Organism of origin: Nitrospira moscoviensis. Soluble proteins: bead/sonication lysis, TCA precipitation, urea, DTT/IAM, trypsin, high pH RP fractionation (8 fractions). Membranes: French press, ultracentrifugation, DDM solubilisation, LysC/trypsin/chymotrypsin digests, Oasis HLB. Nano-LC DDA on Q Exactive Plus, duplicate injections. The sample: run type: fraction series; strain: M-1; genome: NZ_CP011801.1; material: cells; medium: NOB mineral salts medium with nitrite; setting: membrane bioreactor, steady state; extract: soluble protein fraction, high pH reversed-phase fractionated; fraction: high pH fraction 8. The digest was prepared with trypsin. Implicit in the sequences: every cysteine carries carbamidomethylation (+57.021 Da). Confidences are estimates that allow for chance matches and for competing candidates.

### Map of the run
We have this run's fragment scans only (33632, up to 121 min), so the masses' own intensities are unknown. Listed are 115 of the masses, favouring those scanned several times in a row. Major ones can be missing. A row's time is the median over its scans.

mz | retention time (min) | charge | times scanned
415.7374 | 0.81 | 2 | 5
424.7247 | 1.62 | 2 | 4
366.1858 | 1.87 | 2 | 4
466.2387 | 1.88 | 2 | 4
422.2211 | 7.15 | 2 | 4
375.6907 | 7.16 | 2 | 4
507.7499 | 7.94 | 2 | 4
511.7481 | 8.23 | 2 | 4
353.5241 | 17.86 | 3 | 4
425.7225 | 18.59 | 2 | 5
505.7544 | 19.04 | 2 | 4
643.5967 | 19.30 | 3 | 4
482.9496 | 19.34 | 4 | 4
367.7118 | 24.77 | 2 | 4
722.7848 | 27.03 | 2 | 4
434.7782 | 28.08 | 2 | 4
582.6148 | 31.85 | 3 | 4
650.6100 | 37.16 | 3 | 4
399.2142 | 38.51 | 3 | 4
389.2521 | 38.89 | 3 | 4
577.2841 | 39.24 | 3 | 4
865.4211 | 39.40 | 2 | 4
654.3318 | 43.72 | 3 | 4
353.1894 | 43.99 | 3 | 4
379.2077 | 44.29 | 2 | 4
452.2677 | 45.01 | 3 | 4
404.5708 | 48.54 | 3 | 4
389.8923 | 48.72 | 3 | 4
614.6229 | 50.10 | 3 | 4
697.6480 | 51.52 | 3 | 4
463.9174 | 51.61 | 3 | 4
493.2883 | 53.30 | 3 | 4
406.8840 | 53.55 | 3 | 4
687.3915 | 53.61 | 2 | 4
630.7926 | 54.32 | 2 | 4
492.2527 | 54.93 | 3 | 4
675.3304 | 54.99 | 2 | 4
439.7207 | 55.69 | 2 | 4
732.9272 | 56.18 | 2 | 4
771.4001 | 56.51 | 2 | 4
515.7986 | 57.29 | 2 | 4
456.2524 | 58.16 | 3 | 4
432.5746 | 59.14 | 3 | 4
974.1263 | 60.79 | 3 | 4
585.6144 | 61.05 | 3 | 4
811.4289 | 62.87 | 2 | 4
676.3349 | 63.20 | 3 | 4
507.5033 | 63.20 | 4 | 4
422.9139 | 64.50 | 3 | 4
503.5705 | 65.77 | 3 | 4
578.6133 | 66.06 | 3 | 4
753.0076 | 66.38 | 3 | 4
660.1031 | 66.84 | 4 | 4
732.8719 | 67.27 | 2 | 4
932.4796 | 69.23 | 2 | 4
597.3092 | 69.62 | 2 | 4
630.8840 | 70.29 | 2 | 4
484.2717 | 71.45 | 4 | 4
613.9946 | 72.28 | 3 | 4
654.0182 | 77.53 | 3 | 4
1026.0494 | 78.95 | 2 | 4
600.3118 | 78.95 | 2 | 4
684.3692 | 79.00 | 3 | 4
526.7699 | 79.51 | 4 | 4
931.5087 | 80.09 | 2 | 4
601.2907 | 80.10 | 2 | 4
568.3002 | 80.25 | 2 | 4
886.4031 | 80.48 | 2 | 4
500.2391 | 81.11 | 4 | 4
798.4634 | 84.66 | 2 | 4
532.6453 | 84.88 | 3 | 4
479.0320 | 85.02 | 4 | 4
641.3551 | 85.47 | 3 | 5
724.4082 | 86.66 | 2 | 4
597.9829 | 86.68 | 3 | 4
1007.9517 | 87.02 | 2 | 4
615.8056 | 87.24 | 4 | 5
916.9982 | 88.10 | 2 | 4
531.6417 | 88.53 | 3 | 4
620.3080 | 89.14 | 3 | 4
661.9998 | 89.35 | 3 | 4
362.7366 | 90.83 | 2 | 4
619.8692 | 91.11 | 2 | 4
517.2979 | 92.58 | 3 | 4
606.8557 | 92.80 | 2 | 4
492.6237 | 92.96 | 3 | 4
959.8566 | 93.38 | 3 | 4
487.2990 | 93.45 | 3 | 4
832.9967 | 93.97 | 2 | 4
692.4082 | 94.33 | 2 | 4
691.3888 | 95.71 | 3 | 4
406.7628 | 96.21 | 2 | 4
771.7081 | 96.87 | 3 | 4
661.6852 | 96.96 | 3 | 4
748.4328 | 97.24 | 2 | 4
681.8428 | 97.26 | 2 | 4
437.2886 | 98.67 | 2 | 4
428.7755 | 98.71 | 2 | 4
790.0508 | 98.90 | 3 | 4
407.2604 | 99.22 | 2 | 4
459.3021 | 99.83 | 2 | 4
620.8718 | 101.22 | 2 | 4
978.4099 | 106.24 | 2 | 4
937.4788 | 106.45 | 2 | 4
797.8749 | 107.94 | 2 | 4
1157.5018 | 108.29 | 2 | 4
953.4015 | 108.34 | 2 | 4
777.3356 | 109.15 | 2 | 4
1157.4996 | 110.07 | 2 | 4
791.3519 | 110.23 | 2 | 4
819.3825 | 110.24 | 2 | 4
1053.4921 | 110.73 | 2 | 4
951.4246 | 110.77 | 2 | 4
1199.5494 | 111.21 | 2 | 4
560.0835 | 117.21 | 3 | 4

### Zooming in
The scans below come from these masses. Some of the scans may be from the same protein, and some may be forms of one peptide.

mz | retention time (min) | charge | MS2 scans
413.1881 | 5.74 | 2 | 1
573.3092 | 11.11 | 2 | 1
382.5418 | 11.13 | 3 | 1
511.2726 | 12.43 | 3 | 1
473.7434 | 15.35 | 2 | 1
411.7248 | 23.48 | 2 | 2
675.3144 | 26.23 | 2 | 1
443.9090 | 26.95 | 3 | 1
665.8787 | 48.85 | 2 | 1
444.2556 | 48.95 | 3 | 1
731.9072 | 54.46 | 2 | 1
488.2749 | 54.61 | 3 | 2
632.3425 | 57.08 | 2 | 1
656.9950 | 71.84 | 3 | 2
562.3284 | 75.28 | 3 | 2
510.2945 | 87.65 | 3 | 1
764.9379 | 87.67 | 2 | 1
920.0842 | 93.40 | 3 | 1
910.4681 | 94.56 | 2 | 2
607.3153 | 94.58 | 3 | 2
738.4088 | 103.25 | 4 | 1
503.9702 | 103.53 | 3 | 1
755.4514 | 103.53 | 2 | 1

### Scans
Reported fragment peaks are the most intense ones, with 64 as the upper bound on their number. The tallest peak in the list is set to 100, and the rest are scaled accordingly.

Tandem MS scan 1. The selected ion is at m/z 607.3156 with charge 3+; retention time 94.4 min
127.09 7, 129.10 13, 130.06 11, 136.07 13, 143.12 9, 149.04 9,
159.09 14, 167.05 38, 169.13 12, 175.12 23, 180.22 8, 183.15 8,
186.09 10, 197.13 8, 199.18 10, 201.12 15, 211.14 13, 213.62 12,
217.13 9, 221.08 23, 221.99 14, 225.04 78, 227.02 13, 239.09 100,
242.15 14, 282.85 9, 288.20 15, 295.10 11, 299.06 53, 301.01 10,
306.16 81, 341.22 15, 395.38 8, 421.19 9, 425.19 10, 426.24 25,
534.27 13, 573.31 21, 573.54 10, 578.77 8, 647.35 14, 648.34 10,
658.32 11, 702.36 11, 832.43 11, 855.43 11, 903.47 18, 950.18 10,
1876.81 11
Assigned peaks: y2+ = 306.16; y1+ = 175.12; y8+ = 903.47; y5+ = 647.35; y4+ = 534.27; b6-H2O+ = 658.32; y7+ = 832.43; y3+ = 421.19
Likeliest peptide: QFGLTEIQANAILDMR (90%)
Looks chimeric with: VIQVIGPVVDVEFPPGR, 3+, precursor 607.68. Ions: b3+ = 341.22; y4+ = 426.24; y5+ = 573.31; y6+ = 702.36

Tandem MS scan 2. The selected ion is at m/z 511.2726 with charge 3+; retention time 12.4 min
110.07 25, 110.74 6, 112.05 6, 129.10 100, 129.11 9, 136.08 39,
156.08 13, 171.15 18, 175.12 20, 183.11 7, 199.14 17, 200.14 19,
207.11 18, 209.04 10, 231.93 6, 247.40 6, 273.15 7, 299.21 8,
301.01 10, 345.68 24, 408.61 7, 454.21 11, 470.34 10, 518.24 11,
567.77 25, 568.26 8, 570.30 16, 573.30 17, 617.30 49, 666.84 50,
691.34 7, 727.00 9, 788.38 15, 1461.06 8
Assigned peaks: y11++ = 666.84; y10++ = 617.30; y9++ = 567.77; y5++ = 345.68; y1+ = 175.12; b2+ = 200.14; y8++ = 518.24; b3+ = 299.21; b2-NH3+ = 183.11
Likeliest peptide: AKVVVETDERTER (99%)

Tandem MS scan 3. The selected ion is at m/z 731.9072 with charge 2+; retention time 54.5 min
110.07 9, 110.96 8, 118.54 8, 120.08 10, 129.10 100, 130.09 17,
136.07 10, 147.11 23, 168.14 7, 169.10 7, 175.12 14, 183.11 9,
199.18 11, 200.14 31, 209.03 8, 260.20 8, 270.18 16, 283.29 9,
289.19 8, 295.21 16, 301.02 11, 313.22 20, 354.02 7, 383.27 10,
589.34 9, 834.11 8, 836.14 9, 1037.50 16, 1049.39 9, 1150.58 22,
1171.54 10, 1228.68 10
Assigned peaks: y1-H2O+ = 129.10; b2+ = 200.14; y1+ = 147.11; b3+ = 313.22; y1-NH3+ = 130.09; b3-H2O+ = 295.21; y8+ = 1037.50; immonium Y = 136.07; b2-NH3+ = 183.11; y2+ = 260.20
Likeliest peptide: AKLIEEYQEVLK (90%)

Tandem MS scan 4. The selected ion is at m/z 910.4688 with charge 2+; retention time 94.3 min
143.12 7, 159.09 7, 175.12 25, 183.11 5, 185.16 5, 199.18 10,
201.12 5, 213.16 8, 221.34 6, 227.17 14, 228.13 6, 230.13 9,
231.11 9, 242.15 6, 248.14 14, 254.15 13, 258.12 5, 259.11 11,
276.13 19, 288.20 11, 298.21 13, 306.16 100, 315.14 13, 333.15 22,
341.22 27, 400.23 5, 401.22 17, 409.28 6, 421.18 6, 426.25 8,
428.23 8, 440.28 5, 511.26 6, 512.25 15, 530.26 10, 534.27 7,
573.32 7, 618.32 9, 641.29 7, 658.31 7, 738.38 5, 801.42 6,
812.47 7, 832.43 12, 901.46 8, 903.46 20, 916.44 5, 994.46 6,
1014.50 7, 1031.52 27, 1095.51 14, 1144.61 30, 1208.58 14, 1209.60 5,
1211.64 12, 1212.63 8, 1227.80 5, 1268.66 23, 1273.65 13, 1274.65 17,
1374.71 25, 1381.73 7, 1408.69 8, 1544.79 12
Same neutral mass as scan 1, in a different charge state and at about the same time. The peaks in common include that scan's y1+, y2+, y3+, y4+, y7+ and y8+.
Assigned peaks: y2+ = 306.16; y10+ = 1144.61; y9+ = 1031.52; y1+ = 175.12; y12+ = 1374.71; b12-H2O+ = 1268.66; b3+ = 333.15; y8+ = 903.46; b2+ = 276.13; y11+ isotope = 1274.65; internal IL = 227.17; a2+ = 248.14; internal AIL = 298.21; y11+ = 1273.65; b3-H2O+ = 315.14; y14+ = 1544.79; y7+ = 832.43; b2-NH3+ = 259.11; b5-NH3+ = 530.26; internal IL-CO = 199.18; b4-H2O+ = 428.23; parent-H2O++ = 901.46; y9-NH3+ = 1014.50; b13-H2O+ = 1381.73; y4+ = 534.27; b6-H2O+ = 658.31; y3+ = 421.18; internal IQ = 242.15; b2-H2O+ = 258.12
Likeliest peptide: QFGLTEIQANAILDMR (99%)

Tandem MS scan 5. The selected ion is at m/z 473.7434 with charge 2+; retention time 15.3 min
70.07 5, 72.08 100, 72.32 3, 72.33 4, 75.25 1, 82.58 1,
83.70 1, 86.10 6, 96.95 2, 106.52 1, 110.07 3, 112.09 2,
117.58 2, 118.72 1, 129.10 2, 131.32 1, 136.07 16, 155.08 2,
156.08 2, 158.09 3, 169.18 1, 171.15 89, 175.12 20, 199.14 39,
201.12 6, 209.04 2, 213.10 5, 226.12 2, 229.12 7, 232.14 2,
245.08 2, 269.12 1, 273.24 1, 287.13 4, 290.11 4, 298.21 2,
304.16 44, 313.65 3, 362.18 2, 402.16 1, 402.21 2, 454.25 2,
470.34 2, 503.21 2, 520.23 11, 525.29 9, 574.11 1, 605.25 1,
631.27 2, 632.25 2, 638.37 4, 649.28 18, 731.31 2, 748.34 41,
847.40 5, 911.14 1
Assigned peaks: immonium V = 72.08; a2+ = 171.15; y2+ = 304.16; y6+ = 748.34; b2+ = 199.14; y1+ = 175.12; y5+ = 649.28; y4+ = 520.23; internal VE = 229.12; internal VE-CO = 201.12; y7+ = 847.40; y2-NH3+ = 287.13; y1-NH3+ = 158.09; y5-H2O+ = 631.27; y5-NH3+ = 632.25; immonium R-NH3 = 112.09; y4-NH3+ = 503.21; y6-NH3+ = 731.31; b3+ = 298.21; internal DE = 245.08; y3-NH3+ = 402.16
Likeliest peptide: VVVETDER (99%)

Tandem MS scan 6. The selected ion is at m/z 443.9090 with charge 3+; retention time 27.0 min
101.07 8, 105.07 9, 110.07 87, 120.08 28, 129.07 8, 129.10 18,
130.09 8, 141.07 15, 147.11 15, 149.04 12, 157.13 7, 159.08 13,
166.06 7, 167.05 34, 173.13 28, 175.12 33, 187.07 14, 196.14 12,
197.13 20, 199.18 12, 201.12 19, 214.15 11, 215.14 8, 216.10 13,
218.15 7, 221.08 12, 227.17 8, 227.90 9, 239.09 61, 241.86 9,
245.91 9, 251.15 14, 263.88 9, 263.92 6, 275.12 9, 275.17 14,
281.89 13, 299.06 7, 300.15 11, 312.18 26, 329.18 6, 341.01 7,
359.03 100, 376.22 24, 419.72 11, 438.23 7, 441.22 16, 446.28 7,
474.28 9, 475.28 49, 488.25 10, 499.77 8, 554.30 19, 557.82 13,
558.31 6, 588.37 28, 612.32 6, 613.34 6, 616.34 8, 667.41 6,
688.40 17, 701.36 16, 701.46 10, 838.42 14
Assigned peaks: immonium H = 110.07; y1+ = 175.12; immonium F = 120.08; y2+ = 312.18; y4+ = 554.30; y3+ = 441.22; y6+ = 838.42; a2+ = 214.15; y6++ = 419.72; y7++ = 488.25; b4-H2O+ = 474.28; a1+ = 101.07; parent-NH3+++ = 438.23; b5-NH3+ = 612.32
Likeliest peptide: QILHHFIEHR (99%)

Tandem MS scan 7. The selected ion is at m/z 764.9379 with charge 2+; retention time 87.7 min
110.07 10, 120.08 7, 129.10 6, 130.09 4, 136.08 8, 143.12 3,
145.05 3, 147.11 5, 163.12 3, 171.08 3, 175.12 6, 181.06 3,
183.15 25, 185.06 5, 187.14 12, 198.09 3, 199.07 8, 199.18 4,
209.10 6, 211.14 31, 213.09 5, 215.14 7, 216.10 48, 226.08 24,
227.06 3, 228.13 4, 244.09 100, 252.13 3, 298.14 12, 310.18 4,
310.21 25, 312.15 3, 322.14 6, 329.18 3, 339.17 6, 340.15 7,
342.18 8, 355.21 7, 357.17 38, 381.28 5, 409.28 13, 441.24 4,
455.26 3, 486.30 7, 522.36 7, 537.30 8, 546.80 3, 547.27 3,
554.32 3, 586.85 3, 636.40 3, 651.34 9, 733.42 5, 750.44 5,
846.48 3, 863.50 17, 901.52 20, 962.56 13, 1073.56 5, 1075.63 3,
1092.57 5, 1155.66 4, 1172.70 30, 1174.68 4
Assigned peaks: b2+ = 244.09; a2+ = 216.10; b3+ = 357.17; internal IP = 211.14; y10+ = 1172.70; internal IP-CO = 183.15; internal PLV = 310.21; b2-H2O+ = 226.08; y7+ = 863.50; internal PLVV = 409.28; y8+ = 962.56; y5+ = 651.34; y4+ = 537.30; internal LNN = 342.18; immonium Y = 136.08; b3-NH3+ = 340.15; internal PLVVL = 522.36; y1-H2O+ = 129.10; b3-H2O+ = 339.17; y1+ = 147.11; y1-NH3+ = 130.09; y2+ = 310.18; y10-NH3+ = 1155.66; internal VLNN = 441.24; internal LN = 228.13; internal PLVVLN = 636.40; internal LNNL = 455.26; y10++ = 586.85; b2-NH3+ = 227.06; a3+ = 329.18
Likeliest peptide: NEIPLVVLNNLYK (99%)

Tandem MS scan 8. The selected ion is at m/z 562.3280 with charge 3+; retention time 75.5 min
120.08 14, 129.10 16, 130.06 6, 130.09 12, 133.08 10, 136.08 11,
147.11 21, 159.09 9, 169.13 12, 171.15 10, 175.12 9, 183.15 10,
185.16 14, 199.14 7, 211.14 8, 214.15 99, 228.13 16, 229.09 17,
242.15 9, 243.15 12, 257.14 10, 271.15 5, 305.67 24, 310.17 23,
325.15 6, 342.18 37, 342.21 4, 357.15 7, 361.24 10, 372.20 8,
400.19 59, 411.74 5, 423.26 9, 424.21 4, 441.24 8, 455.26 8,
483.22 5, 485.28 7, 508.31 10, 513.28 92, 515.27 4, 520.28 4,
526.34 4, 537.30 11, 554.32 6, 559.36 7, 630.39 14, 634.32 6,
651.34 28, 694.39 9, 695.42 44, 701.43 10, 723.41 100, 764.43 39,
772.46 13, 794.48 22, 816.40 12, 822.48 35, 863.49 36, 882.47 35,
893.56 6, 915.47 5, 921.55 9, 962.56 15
Relative to scan 7, the neutral mass is about 156.10 Da heavier. The peaks in common include that scan's y1+, y2+, y4+, y5+, y7+ and y8+. Moved by the same mass: that scan's b2+ to 400.19 (b3+ here), b3+ to 513.28 (b4+ here).
Assigned peaks: b6+ = 723.41; b4+ = 513.28; b3+ = 400.19; a6+ = 695.42; y6+ = 764.43; internal LNN = 342.18; y7+ = 863.49; b7+ = 822.48; y5+ = 651.34; b5++ = 305.67; y2+ = 310.17; a7+ = 794.48; y1+ = 147.11; internal NN = 229.09; internal LN = 228.13; y1-H2O+ = 129.10; y8+ = 962.56; y1-NH3+ = 130.09; y4+ = 537.30; immonium Y = 136.08; internal IP-CO = 183.15; internal VV-CO = 171.15; b4++ = 257.14; b8+ = 921.55; y3+ = 423.26; a3+ = 372.20; internal IP = 211.14; internal VLNN = 441.24; internal LNNL = 455.26; a4+ = 485.28; internal VV = 199.14; a8+ = 893.56; y5-NH3+ = 634.32; b7++ = 411.74; b2+ = 271.15; y4-NH3+ = 520.28
Likeliest peptide: RNEIPLVVLNNLYK (99%)

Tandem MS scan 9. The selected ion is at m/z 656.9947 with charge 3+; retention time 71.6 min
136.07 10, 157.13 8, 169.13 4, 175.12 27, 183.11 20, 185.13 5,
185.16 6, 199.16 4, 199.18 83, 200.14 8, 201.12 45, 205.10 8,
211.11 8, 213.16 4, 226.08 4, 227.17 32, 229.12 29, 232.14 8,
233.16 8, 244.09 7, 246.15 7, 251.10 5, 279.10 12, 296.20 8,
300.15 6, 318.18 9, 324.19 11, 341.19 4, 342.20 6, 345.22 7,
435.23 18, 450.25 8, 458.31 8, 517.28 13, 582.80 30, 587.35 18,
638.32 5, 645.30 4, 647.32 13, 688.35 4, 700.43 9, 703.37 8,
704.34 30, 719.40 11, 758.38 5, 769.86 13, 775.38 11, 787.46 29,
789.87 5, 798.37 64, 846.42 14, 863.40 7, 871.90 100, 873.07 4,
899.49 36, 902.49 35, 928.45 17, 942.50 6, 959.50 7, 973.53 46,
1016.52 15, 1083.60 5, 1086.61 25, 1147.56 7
Assigned peaks: y15++ = 871.90; a2+ = 199.18; y14++ = 798.37; b2+ = 227.17; y10++ = 582.80; y12++ = 704.34; y1+ = 175.12; y3+ = 435.23; y16++ = 928.45; y9-NH3+ = 1016.52; y7-NH3+ = 846.42; y13++ = 769.86; y11++ = 647.32; y9++ = 517.28; y6-NH3+ = 775.38; immonium Y = 136.07; internal LFG = 318.18; internal FG = 205.10; internal LA-CO = 157.13; y8-NH3+ = 959.50; y10-NH3+ = 1147.56; y15-NH3++ = 863.40; internal NE = 244.09; y11-H2O++ = 638.32; internal LA = 185.13; y5-NH3+ = 688.35; internal NE-H2O = 226.08
Likeliest peptide: ILFGMNEMGLASNRPYR (99%)
Looks chimeric with: EVIADSIELVAR, 2+, precursor 657.86. Ions: b2+ = 229.12; y2+ = 246.15; b3+ = 342.20; y3+ = 345.22; y4+ = 458.31; y5+ = 587.35; y6+ = 700.43; y7+ = 787.46; y8+ = 902.49; y9+ = 973.53; y10+ = 1086.61

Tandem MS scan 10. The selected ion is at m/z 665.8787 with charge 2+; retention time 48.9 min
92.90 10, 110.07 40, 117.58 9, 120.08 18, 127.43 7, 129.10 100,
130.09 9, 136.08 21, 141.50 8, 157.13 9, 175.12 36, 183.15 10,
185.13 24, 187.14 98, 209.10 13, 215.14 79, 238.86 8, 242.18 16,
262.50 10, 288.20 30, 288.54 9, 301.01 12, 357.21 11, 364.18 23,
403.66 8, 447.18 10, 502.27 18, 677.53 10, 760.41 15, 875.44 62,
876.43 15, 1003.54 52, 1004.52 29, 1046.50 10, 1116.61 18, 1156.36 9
Assigned peaks: a2+ = 187.14; b2+ = 215.14; y7+ = 875.44; y8+ = 1003.54; y1+ = 175.12; y2+ = 288.20; y8++ = 502.27; internal IK = 242.18; internal IKD = 357.21
Likeliest peptide: TIIKDELTEIR (99%)

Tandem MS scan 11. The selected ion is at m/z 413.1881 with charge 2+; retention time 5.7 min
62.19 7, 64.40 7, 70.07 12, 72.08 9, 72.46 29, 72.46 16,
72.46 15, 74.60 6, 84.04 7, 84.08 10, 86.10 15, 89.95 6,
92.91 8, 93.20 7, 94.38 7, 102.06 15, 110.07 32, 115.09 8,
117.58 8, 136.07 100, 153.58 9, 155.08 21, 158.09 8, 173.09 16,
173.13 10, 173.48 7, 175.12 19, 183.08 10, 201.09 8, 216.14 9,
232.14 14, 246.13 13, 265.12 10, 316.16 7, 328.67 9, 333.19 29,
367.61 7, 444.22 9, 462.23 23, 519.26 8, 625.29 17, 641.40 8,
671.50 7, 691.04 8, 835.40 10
Assigned peaks: immonium Y = 136.07; y3+ = 333.19; y4+ = 462.23; y1+ = 175.12; y5+ = 625.29; a2+ = 173.09; a1+ = 102.06; y2+ = 232.14; b2-H2O+ = 183.08; y4-H2O+ = 444.22; b2+ = 201.09; y1-NH3+ = 158.09; immonium E-H2O = 84.04; y3-NH3+ = 316.16
Likeliest peptide: EAYETGR (99%)

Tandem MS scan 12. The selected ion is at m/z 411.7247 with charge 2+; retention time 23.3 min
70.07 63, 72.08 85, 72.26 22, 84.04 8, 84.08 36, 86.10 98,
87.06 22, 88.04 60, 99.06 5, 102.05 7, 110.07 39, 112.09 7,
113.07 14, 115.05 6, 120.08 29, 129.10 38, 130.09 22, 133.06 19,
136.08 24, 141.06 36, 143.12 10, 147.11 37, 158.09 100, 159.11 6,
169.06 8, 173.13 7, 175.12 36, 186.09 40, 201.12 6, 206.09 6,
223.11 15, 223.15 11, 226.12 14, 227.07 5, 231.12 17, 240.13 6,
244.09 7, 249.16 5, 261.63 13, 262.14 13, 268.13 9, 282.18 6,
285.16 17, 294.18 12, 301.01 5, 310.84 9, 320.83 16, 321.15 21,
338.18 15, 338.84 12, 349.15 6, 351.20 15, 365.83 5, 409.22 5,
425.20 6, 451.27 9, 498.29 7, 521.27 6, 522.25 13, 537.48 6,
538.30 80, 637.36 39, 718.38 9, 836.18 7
Assigned peaks: a2+ = 158.09; immonium L/I = 86.10; immonium V = 72.08; y4+ = 538.30; b2+ = 186.09; y5+ = 637.36; y1+ = 175.12; immonium Y = 136.08; a1+ = 87.06; y2-NH3+ = 321.15; b3+ = 285.16; y2+ = 338.18; b3-NH3+ = 268.13; y3+ = 451.27; b2-NH3+ = 169.06; immonium R-NH3 = 112.09; internal SL-CO = 173.13; y4-NH3+ = 521.27; internal SL = 201.12
Likeliest peptide: NAVSLYR (99%)

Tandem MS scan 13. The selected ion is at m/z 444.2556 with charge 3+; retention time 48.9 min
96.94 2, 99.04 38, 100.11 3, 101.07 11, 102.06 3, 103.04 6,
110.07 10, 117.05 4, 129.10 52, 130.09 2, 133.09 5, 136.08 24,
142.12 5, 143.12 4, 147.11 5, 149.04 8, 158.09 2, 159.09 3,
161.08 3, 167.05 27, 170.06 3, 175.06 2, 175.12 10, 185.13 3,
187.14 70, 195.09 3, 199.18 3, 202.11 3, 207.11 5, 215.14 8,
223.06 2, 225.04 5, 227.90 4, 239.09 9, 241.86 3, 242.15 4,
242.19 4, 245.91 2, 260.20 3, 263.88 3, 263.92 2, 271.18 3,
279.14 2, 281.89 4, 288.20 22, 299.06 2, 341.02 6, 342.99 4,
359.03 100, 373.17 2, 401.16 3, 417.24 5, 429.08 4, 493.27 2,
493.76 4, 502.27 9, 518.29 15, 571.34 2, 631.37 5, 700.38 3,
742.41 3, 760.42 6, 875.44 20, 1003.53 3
The same neutral mass as scan 10, in a different charge state and at about the same time. The peaks in common include scan 10's b2+, y1+, y2+, y7+, y8+ and y8++.
Assigned peaks: a2+ = 187.14; y2+ = 288.20; y7+ = 875.44; y4+ = 518.29; y1+ = 175.12; y8++ = 502.27; b2+ = 215.14; y6+ = 760.42; y5+ = 631.37; y3+ = 417.24; y8-NH3++ = 493.76; immonium E = 102.06; y6-H2O+ = 742.41; b6+ = 700.38; y2-NH3+ = 271.18; y8+ = 1003.53; b5+ = 571.34; y1-NH3+ = 158.09; y8-H2O++ = 493.27
Likeliest peptide: TIIKDELTEIR (99%)

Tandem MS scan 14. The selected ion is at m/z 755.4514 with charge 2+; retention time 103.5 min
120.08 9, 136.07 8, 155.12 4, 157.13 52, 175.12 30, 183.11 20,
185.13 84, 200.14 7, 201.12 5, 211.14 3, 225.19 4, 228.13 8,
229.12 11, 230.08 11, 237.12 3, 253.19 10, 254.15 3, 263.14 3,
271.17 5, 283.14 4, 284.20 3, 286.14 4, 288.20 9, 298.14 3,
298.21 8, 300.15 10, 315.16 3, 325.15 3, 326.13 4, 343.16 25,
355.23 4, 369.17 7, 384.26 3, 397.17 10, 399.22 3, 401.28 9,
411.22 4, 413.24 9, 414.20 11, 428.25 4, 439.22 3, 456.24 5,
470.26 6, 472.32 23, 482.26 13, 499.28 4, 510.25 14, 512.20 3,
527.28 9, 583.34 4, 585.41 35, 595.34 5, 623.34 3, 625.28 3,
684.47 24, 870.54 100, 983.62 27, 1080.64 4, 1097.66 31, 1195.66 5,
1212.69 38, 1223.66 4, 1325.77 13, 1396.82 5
Assigned peaks: y8+ = 870.54; b2+ = 185.13; a2+ = 157.13; y11+ = 1212.69; y5+ = 585.41; y10+ = 1097.66; y1+ = 175.12; y9+ = 983.62; internal LDN = 343.16; y6+ = 684.47; y4+ = 472.32; b5-NH3+ = 510.25; y12+ = 1325.77; internal ALDN = 414.20; internal DN = 230.08; internal LD = 229.12; internal ALD = 300.15; y3+ = 401.28; y2+ = 288.20; b5+ = 527.28; b4+ = 413.24; b3+ = 298.21; internal NL = 228.13; internal NL-CO = 200.14; y2-NH3+ = 271.17; y13+ = 1396.82; y11-NH3+ = 1195.66; internal LD-CO = 201.12; internal LDNL = 456.24; internal DAV = 286.14; a5+ = 499.28; y10-NH3+ = 1080.64; internal AVIA = 355.23; b6-NH3+ = 623.34; internal LDAV = 399.22; y3-NH3+ = 384.26; internal AVI = 284.20
Likeliest peptide: IALDNLDAVIALIR (99%)

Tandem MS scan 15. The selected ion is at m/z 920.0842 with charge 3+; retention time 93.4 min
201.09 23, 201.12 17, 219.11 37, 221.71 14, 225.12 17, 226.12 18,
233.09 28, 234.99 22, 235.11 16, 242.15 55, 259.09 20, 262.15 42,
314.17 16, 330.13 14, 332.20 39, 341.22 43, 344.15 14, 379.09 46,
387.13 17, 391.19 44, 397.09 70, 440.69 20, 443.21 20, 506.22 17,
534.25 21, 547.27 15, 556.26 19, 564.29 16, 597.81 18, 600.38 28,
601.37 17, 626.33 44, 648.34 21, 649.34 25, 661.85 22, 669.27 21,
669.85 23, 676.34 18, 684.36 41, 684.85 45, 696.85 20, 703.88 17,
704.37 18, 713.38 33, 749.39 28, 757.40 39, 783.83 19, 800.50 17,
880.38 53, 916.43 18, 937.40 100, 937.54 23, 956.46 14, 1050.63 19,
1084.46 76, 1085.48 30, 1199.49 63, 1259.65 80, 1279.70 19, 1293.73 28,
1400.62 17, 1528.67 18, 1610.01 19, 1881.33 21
Assigned peaks: y8+ = 937.40; y9+ = 1084.46; y10+ = 1199.49; y7+ = 880.38; y3+ = 391.19; y2+ = 262.15; y5+ = 669.27; y7++ = 440.69; b4+ = 443.21; y13+ = 1528.67; y4+ = 506.22; b3+ = 314.17; internal AEE = 330.13; internal DID = 344.15
Likeliest peptide: LAEEMLADIDKETVDFGPNYDESR with an M+1 precursor (90%)

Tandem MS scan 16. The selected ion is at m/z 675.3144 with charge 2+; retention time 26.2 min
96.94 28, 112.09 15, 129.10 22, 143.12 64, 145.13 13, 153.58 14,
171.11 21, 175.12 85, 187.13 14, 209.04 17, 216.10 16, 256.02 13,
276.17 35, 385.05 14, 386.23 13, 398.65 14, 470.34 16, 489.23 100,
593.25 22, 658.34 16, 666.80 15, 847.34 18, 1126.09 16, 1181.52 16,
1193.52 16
Assigned peaks: y8++ = 489.23; y1+ = 175.12; a2+ = 143.12; y5+ = 593.25; b2+ = 171.11; immonium R-NH3 = 112.09; parent-NH3++ = 666.80
Likeliest peptide: GISDLRDESSDR (90%)

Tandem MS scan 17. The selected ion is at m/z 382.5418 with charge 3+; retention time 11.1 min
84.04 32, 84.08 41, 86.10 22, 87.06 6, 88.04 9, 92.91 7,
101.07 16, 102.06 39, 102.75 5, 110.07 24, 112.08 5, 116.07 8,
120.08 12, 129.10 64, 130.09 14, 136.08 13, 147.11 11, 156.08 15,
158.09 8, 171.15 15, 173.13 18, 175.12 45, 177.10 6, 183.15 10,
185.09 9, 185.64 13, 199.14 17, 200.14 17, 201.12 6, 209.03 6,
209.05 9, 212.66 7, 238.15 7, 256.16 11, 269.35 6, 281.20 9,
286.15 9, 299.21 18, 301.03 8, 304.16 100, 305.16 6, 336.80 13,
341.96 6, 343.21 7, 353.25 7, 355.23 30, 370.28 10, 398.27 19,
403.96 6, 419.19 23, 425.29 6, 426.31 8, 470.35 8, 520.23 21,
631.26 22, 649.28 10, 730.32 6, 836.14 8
Relative to scan 5, the neutral mass is about 199.13 Da heavier. Recurring here: scan 5's y1+, y2+, y4+ and y5+. Shifted by that mass: that scan's b2+ to 398.27 (b4+ here).
Assigned peaks: y2+ = 304.16; y1+ = 175.12; immonium K-NH3 = 84.08; immonium E = 102.06; immonium E-H2O = 84.04; y3+ = 419.19; y5-H2O+ = 631.26; y4+ = 520.23; b4+ = 398.27; b3+ = 299.21; b2+ = 200.14; y5+ = 649.28; a4+ = 370.28; y2-H2O+ = 286.15; immonium D = 88.04; b3-H2O+ = 281.20; y1-NH3+ = 158.09; internal KVVV = 426.31
Likeliest peptide: AKVVVETDER (99%)

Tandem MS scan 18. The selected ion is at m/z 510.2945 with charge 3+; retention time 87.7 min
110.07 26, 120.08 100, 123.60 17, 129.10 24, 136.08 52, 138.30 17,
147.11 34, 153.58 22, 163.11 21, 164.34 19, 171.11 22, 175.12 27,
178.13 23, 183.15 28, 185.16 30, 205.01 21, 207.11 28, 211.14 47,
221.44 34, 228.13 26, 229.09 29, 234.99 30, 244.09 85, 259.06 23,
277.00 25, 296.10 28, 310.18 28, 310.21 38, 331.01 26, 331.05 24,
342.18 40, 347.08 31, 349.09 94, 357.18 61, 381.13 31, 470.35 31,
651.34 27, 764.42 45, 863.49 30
The same neutral mass as scan 7, in a different charge state and at about the same time. The peaks in common include that scan's b2+, b3+, y1+, y2+, y5+ and y7+.
Assigned peaks: b2+ = 244.09; b3+ = 357.18; immonium Y = 136.08; y6+ = 764.42; internal LNN = 342.18; internal PLV = 310.21; y1+ = 147.11; y7+ = 863.49; y2+ = 310.18; y5+ = 651.34; y1-H2O+ = 129.10
Likeliest peptide: NEIPLVVLNNLYK (99%)

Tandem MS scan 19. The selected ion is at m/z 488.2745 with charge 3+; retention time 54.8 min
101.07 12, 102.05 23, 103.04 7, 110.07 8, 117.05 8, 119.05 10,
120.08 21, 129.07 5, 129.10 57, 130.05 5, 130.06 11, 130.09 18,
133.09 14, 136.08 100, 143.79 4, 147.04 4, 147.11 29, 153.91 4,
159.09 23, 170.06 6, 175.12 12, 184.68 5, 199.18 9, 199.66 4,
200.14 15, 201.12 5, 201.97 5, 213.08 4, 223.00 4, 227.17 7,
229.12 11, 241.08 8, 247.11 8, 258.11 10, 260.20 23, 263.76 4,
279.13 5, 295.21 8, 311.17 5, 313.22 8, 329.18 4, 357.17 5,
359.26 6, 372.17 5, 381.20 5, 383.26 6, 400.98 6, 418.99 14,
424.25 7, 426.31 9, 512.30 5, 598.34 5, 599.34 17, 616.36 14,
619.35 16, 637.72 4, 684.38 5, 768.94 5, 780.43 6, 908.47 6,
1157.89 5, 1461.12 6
Same neutral mass as scan 3, in a different charge state and at about the same time. Shared peaks include that scan's b2+, b3+, y1+ and y2+.
Assigned peaks: immonium Y = 136.08; y1-H2O+ = 129.10; y1+ = 147.11; immonium E = 102.05; y2+ = 260.20; y1-NH3+ = 130.09; y5-NH3+ = 599.34; b2+ = 200.14; y5+ = 616.36; immonium Q = 101.07; b4+ = 426.31; b3+ = 313.22; b3-H2O+ = 295.21; y3+ = 359.26; y7+ = 908.47; internal QEV = 357.17; internal IEE = 372.17
Likeliest peptide: AKLIEEYQEVLK (99%)

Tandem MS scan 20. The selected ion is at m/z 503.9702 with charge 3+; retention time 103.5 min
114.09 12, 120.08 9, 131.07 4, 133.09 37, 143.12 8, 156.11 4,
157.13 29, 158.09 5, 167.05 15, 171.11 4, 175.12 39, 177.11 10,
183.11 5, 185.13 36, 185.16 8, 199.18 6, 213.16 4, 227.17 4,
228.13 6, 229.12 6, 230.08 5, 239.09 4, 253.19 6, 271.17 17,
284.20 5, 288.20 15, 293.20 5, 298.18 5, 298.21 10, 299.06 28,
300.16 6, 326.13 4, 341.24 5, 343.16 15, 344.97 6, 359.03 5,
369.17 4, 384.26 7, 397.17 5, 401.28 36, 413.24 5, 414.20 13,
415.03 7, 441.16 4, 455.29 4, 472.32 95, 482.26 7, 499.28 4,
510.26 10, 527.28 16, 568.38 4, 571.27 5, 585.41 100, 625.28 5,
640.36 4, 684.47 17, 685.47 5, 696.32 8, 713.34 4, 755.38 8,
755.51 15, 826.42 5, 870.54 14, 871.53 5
Same neutral mass as scan 14, at another charge and at about the same time. Recurring here: that scan's b5+, y1+, y2+, y3+, y4+, y5+, y6+ and y8+.
Assigned peaks: y5+ = 585.41; y4+ = 472.32; y1+ = 175.12; b2+ = 185.13; y3+ = 401.28; a2+ = 157.13; y2-NH3+ = 271.17; y6+ = 684.47; b5+ = 527.28; y7+ = 755.51; y2+ = 288.20; internal LDN = 343.16; y8+ = 870.54; internal ALDN = 414.20; b3+ = 298.21; b5-NH3+ = 510.26; internal VI-CO = 185.16; b7+ = 755.38; internal AV-CO = 143.12; y3-NH3+ = 384.26; internal ALD = 300.16; internal LD = 229.12; internal NL = 228.13; internal LI-CO = 199.18; internal DN = 230.08; b8+ = 826.42; b4+ = 413.24; internal AVI = 284.20; y5++ = 293.20; y1-NH3+ = 158.09; internal LI = 227.17; a5+ = 499.28; b6+ = 640.36; y4-NH3+ = 455.29; internal VI = 213.16; internal AV = 171.11; y5-NH3+ = 568.38
Likeliest peptide: IALDNLDAVIALIR (99%)

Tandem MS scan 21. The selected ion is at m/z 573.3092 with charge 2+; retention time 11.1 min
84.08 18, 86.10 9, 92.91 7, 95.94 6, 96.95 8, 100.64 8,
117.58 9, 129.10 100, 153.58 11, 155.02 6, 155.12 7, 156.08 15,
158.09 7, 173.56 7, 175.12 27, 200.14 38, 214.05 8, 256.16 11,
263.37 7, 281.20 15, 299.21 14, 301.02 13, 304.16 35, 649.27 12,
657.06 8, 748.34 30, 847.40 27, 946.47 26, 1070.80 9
Same neutral mass as scan 17, at another charge and at about the same time. The peaks in common include that scan's b2+, b3+, y1+, y2+ and y5+.
Assigned peaks: b2+ = 200.14; y2+ = 304.16; y6+ = 748.34; y7+ = 847.40; y1+ = 175.12; y8+ = 946.47; immonium K-NH3 = 84.08; b3-H2O+ = 281.20; b3+ = 299.21; y5+ = 649.27; y1-NH3+ = 158.09
Likeliest peptide: AKVVVETDER (99%)

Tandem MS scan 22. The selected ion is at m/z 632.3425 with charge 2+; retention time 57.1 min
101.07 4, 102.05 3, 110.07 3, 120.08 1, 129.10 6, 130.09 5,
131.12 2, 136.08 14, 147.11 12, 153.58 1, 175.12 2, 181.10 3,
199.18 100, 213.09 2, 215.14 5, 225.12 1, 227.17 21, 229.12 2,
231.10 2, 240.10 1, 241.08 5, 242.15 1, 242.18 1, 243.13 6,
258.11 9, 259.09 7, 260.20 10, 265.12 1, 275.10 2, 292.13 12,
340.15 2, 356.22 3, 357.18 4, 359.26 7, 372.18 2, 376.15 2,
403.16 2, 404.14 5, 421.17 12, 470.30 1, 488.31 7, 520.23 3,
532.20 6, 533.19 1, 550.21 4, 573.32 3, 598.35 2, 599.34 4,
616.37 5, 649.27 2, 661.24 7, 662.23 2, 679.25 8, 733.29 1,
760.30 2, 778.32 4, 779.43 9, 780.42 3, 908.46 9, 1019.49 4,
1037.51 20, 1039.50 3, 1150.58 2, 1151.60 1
Compared with scan 3, this peptide measures about 199.13 Da lighter. Recurring here: scan 3's y1+, y2+ and y8+.
Assigned peaks: a2+ = 199.18; b2+ = 227.17; y8+ = 1037.51; immonium Y = 136.08; y1+ = 147.11; internal YQ = 292.13; internal EYQ = 421.17; y2+ = 260.20; internal QE = 258.11; y7+ = 908.46; y6+ = 779.43; internal EE = 259.09; y3+ = 359.26; y4+ = 488.31; y1-H2O+ = 129.10; internal IE = 243.13; y1-NH3+ = 130.09; internal EE-H2O = 241.08; internal IE-CO = 215.14; y5+ = 616.37; internal QEV = 357.18; internal EEYQ = 550.21; immonium Q = 101.07; y8-H2O+ = 1019.49; immonium E = 102.05; internal YQEV = 520.23; b3+ = 356.22; internal EYQ-H2O = 403.16; internal EE-CO = 231.10; internal EV = 229.12; internal IEE = 372.18; y5-H2O+ = 598.35; internal IE-H2O = 225.12; internal QE-H2O = 240.10; y2-H2O+ = 242.18; y4-H2O+ = 470.30
Likeliest peptide: LIEEYQEVLK (99%)

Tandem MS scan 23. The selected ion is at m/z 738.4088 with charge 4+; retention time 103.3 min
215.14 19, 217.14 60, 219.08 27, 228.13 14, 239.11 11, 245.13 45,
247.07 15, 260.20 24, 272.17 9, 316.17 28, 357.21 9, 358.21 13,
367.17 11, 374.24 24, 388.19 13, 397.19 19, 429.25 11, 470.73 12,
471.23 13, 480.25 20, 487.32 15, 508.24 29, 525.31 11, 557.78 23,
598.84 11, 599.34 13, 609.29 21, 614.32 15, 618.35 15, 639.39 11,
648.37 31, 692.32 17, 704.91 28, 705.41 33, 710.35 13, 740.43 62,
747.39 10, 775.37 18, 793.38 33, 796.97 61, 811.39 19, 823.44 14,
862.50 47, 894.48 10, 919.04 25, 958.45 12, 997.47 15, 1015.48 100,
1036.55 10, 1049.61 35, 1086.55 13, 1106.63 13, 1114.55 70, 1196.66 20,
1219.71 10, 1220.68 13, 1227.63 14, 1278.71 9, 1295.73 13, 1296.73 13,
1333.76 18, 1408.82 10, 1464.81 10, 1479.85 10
Assigned peaks: b9+ = 1015.48; b10+ = 1114.55; y13++ = 740.43; y14++ = 796.97; internal IM-CO = 217.14; y15++ = 862.50; internal IM = 245.13; b7-H2O+ = 793.38; y12++ isotope = 705.41; y11++ = 648.37; b9++ = 508.24; internal MLA = 316.17; y12++ = 704.91; y16++ = 919.04; y2+ = 260.20; y3+ = 374.24; b10++ = 557.78; b5+ = 609.29; b4+ = 480.25; y10+ = 1196.66; b7+ = 811.39; b7-H2O++ = 397.19; b6-H2O+ = 692.32; b11++ = 614.32; y4+ = 487.32; b9-H2O+ = 997.47; b11+ = 1227.63; internal LN = 228.13; y6++ = 358.21; y10++ isotope = 599.34; b8-H2O++ isotope = 471.23; y11+ isotope = 1296.73; y11+ = 1295.73; b6+ = 710.35; a10+ = 1086.55; b8-H2O++ = 470.73; b8+ = 958.45; b3+ = 367.17; b2+ = 239.11; internal IMLA = 429.25; y10++ = 598.84; y13+ = 1479.85; y12+ = 1408.82; y11-NH3+ = 1278.71; y3-NH3+ = 357.21
Likeliest peptide: HTQLETTFGVIMLALVNNRPEVLNLK (99%)

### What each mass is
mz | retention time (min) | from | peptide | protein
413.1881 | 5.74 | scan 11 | EAYETGR | gyrA
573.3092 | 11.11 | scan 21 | AKVVVETDER | gyrA
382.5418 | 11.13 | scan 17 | AKVVVETDER | gyrA
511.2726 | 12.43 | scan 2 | AKVVVETDERTER | gyrA
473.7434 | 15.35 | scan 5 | VVVETDER | gyrA
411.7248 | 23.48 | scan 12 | NAVSLYR | gyrA
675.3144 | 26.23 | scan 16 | GISDLRDESSDR | gyrA
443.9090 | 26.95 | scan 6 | QILHHFIEHR | gyrA
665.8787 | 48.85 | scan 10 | TIIKDELTEIR | gyrA
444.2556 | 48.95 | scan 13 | TIIKDELTEIR | gyrA
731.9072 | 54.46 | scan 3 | AKLIEEYQEVLK | gyrA
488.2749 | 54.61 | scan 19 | AKLIEEYQEVLK | gyrA
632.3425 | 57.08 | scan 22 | LIEEYQEVLK | gyrA
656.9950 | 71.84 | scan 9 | ILFGMNEMGLASNRPYR | gyrA
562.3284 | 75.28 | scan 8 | RNEIPLVVLNNLYK | gyrA
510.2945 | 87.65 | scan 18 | NEIPLVVLNNLYK | gyrA
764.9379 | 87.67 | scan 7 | NEIPLVVLNNLYK | gyrA
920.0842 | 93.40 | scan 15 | LAEEMLADIDKETVDFGPNYDESR with an M+1 precursor | gyrA
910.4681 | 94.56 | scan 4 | QFGLTEIQANAILDMR | gyrA
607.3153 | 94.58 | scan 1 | QFGLTEIQANAILDMR | gyrA
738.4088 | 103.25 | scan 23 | HTQLETTFGVIMLALVNNRPEVLNLK | gyrA
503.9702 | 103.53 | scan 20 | IALDNLDAVIALIR | gyrA
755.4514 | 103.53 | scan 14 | IALDNLDAVIALIR | gyrA

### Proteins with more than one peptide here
- Scans 1, 2, 3, 4, 5, 6, 7, 8, 9, 10, 11, 12, 13, 14, 15, 16, 17, 18, 19, 20, 21, 22 and 23: 17 peptides of DNA gyrase subunit A (gyrA, A0A0K2G694). These scans cover residues 47-63, 129-152, 230-236, 243-255, 287-298, 309-358, 385-398, 413-428, 438-449, 466-476 and 518-524 of its 824 residues.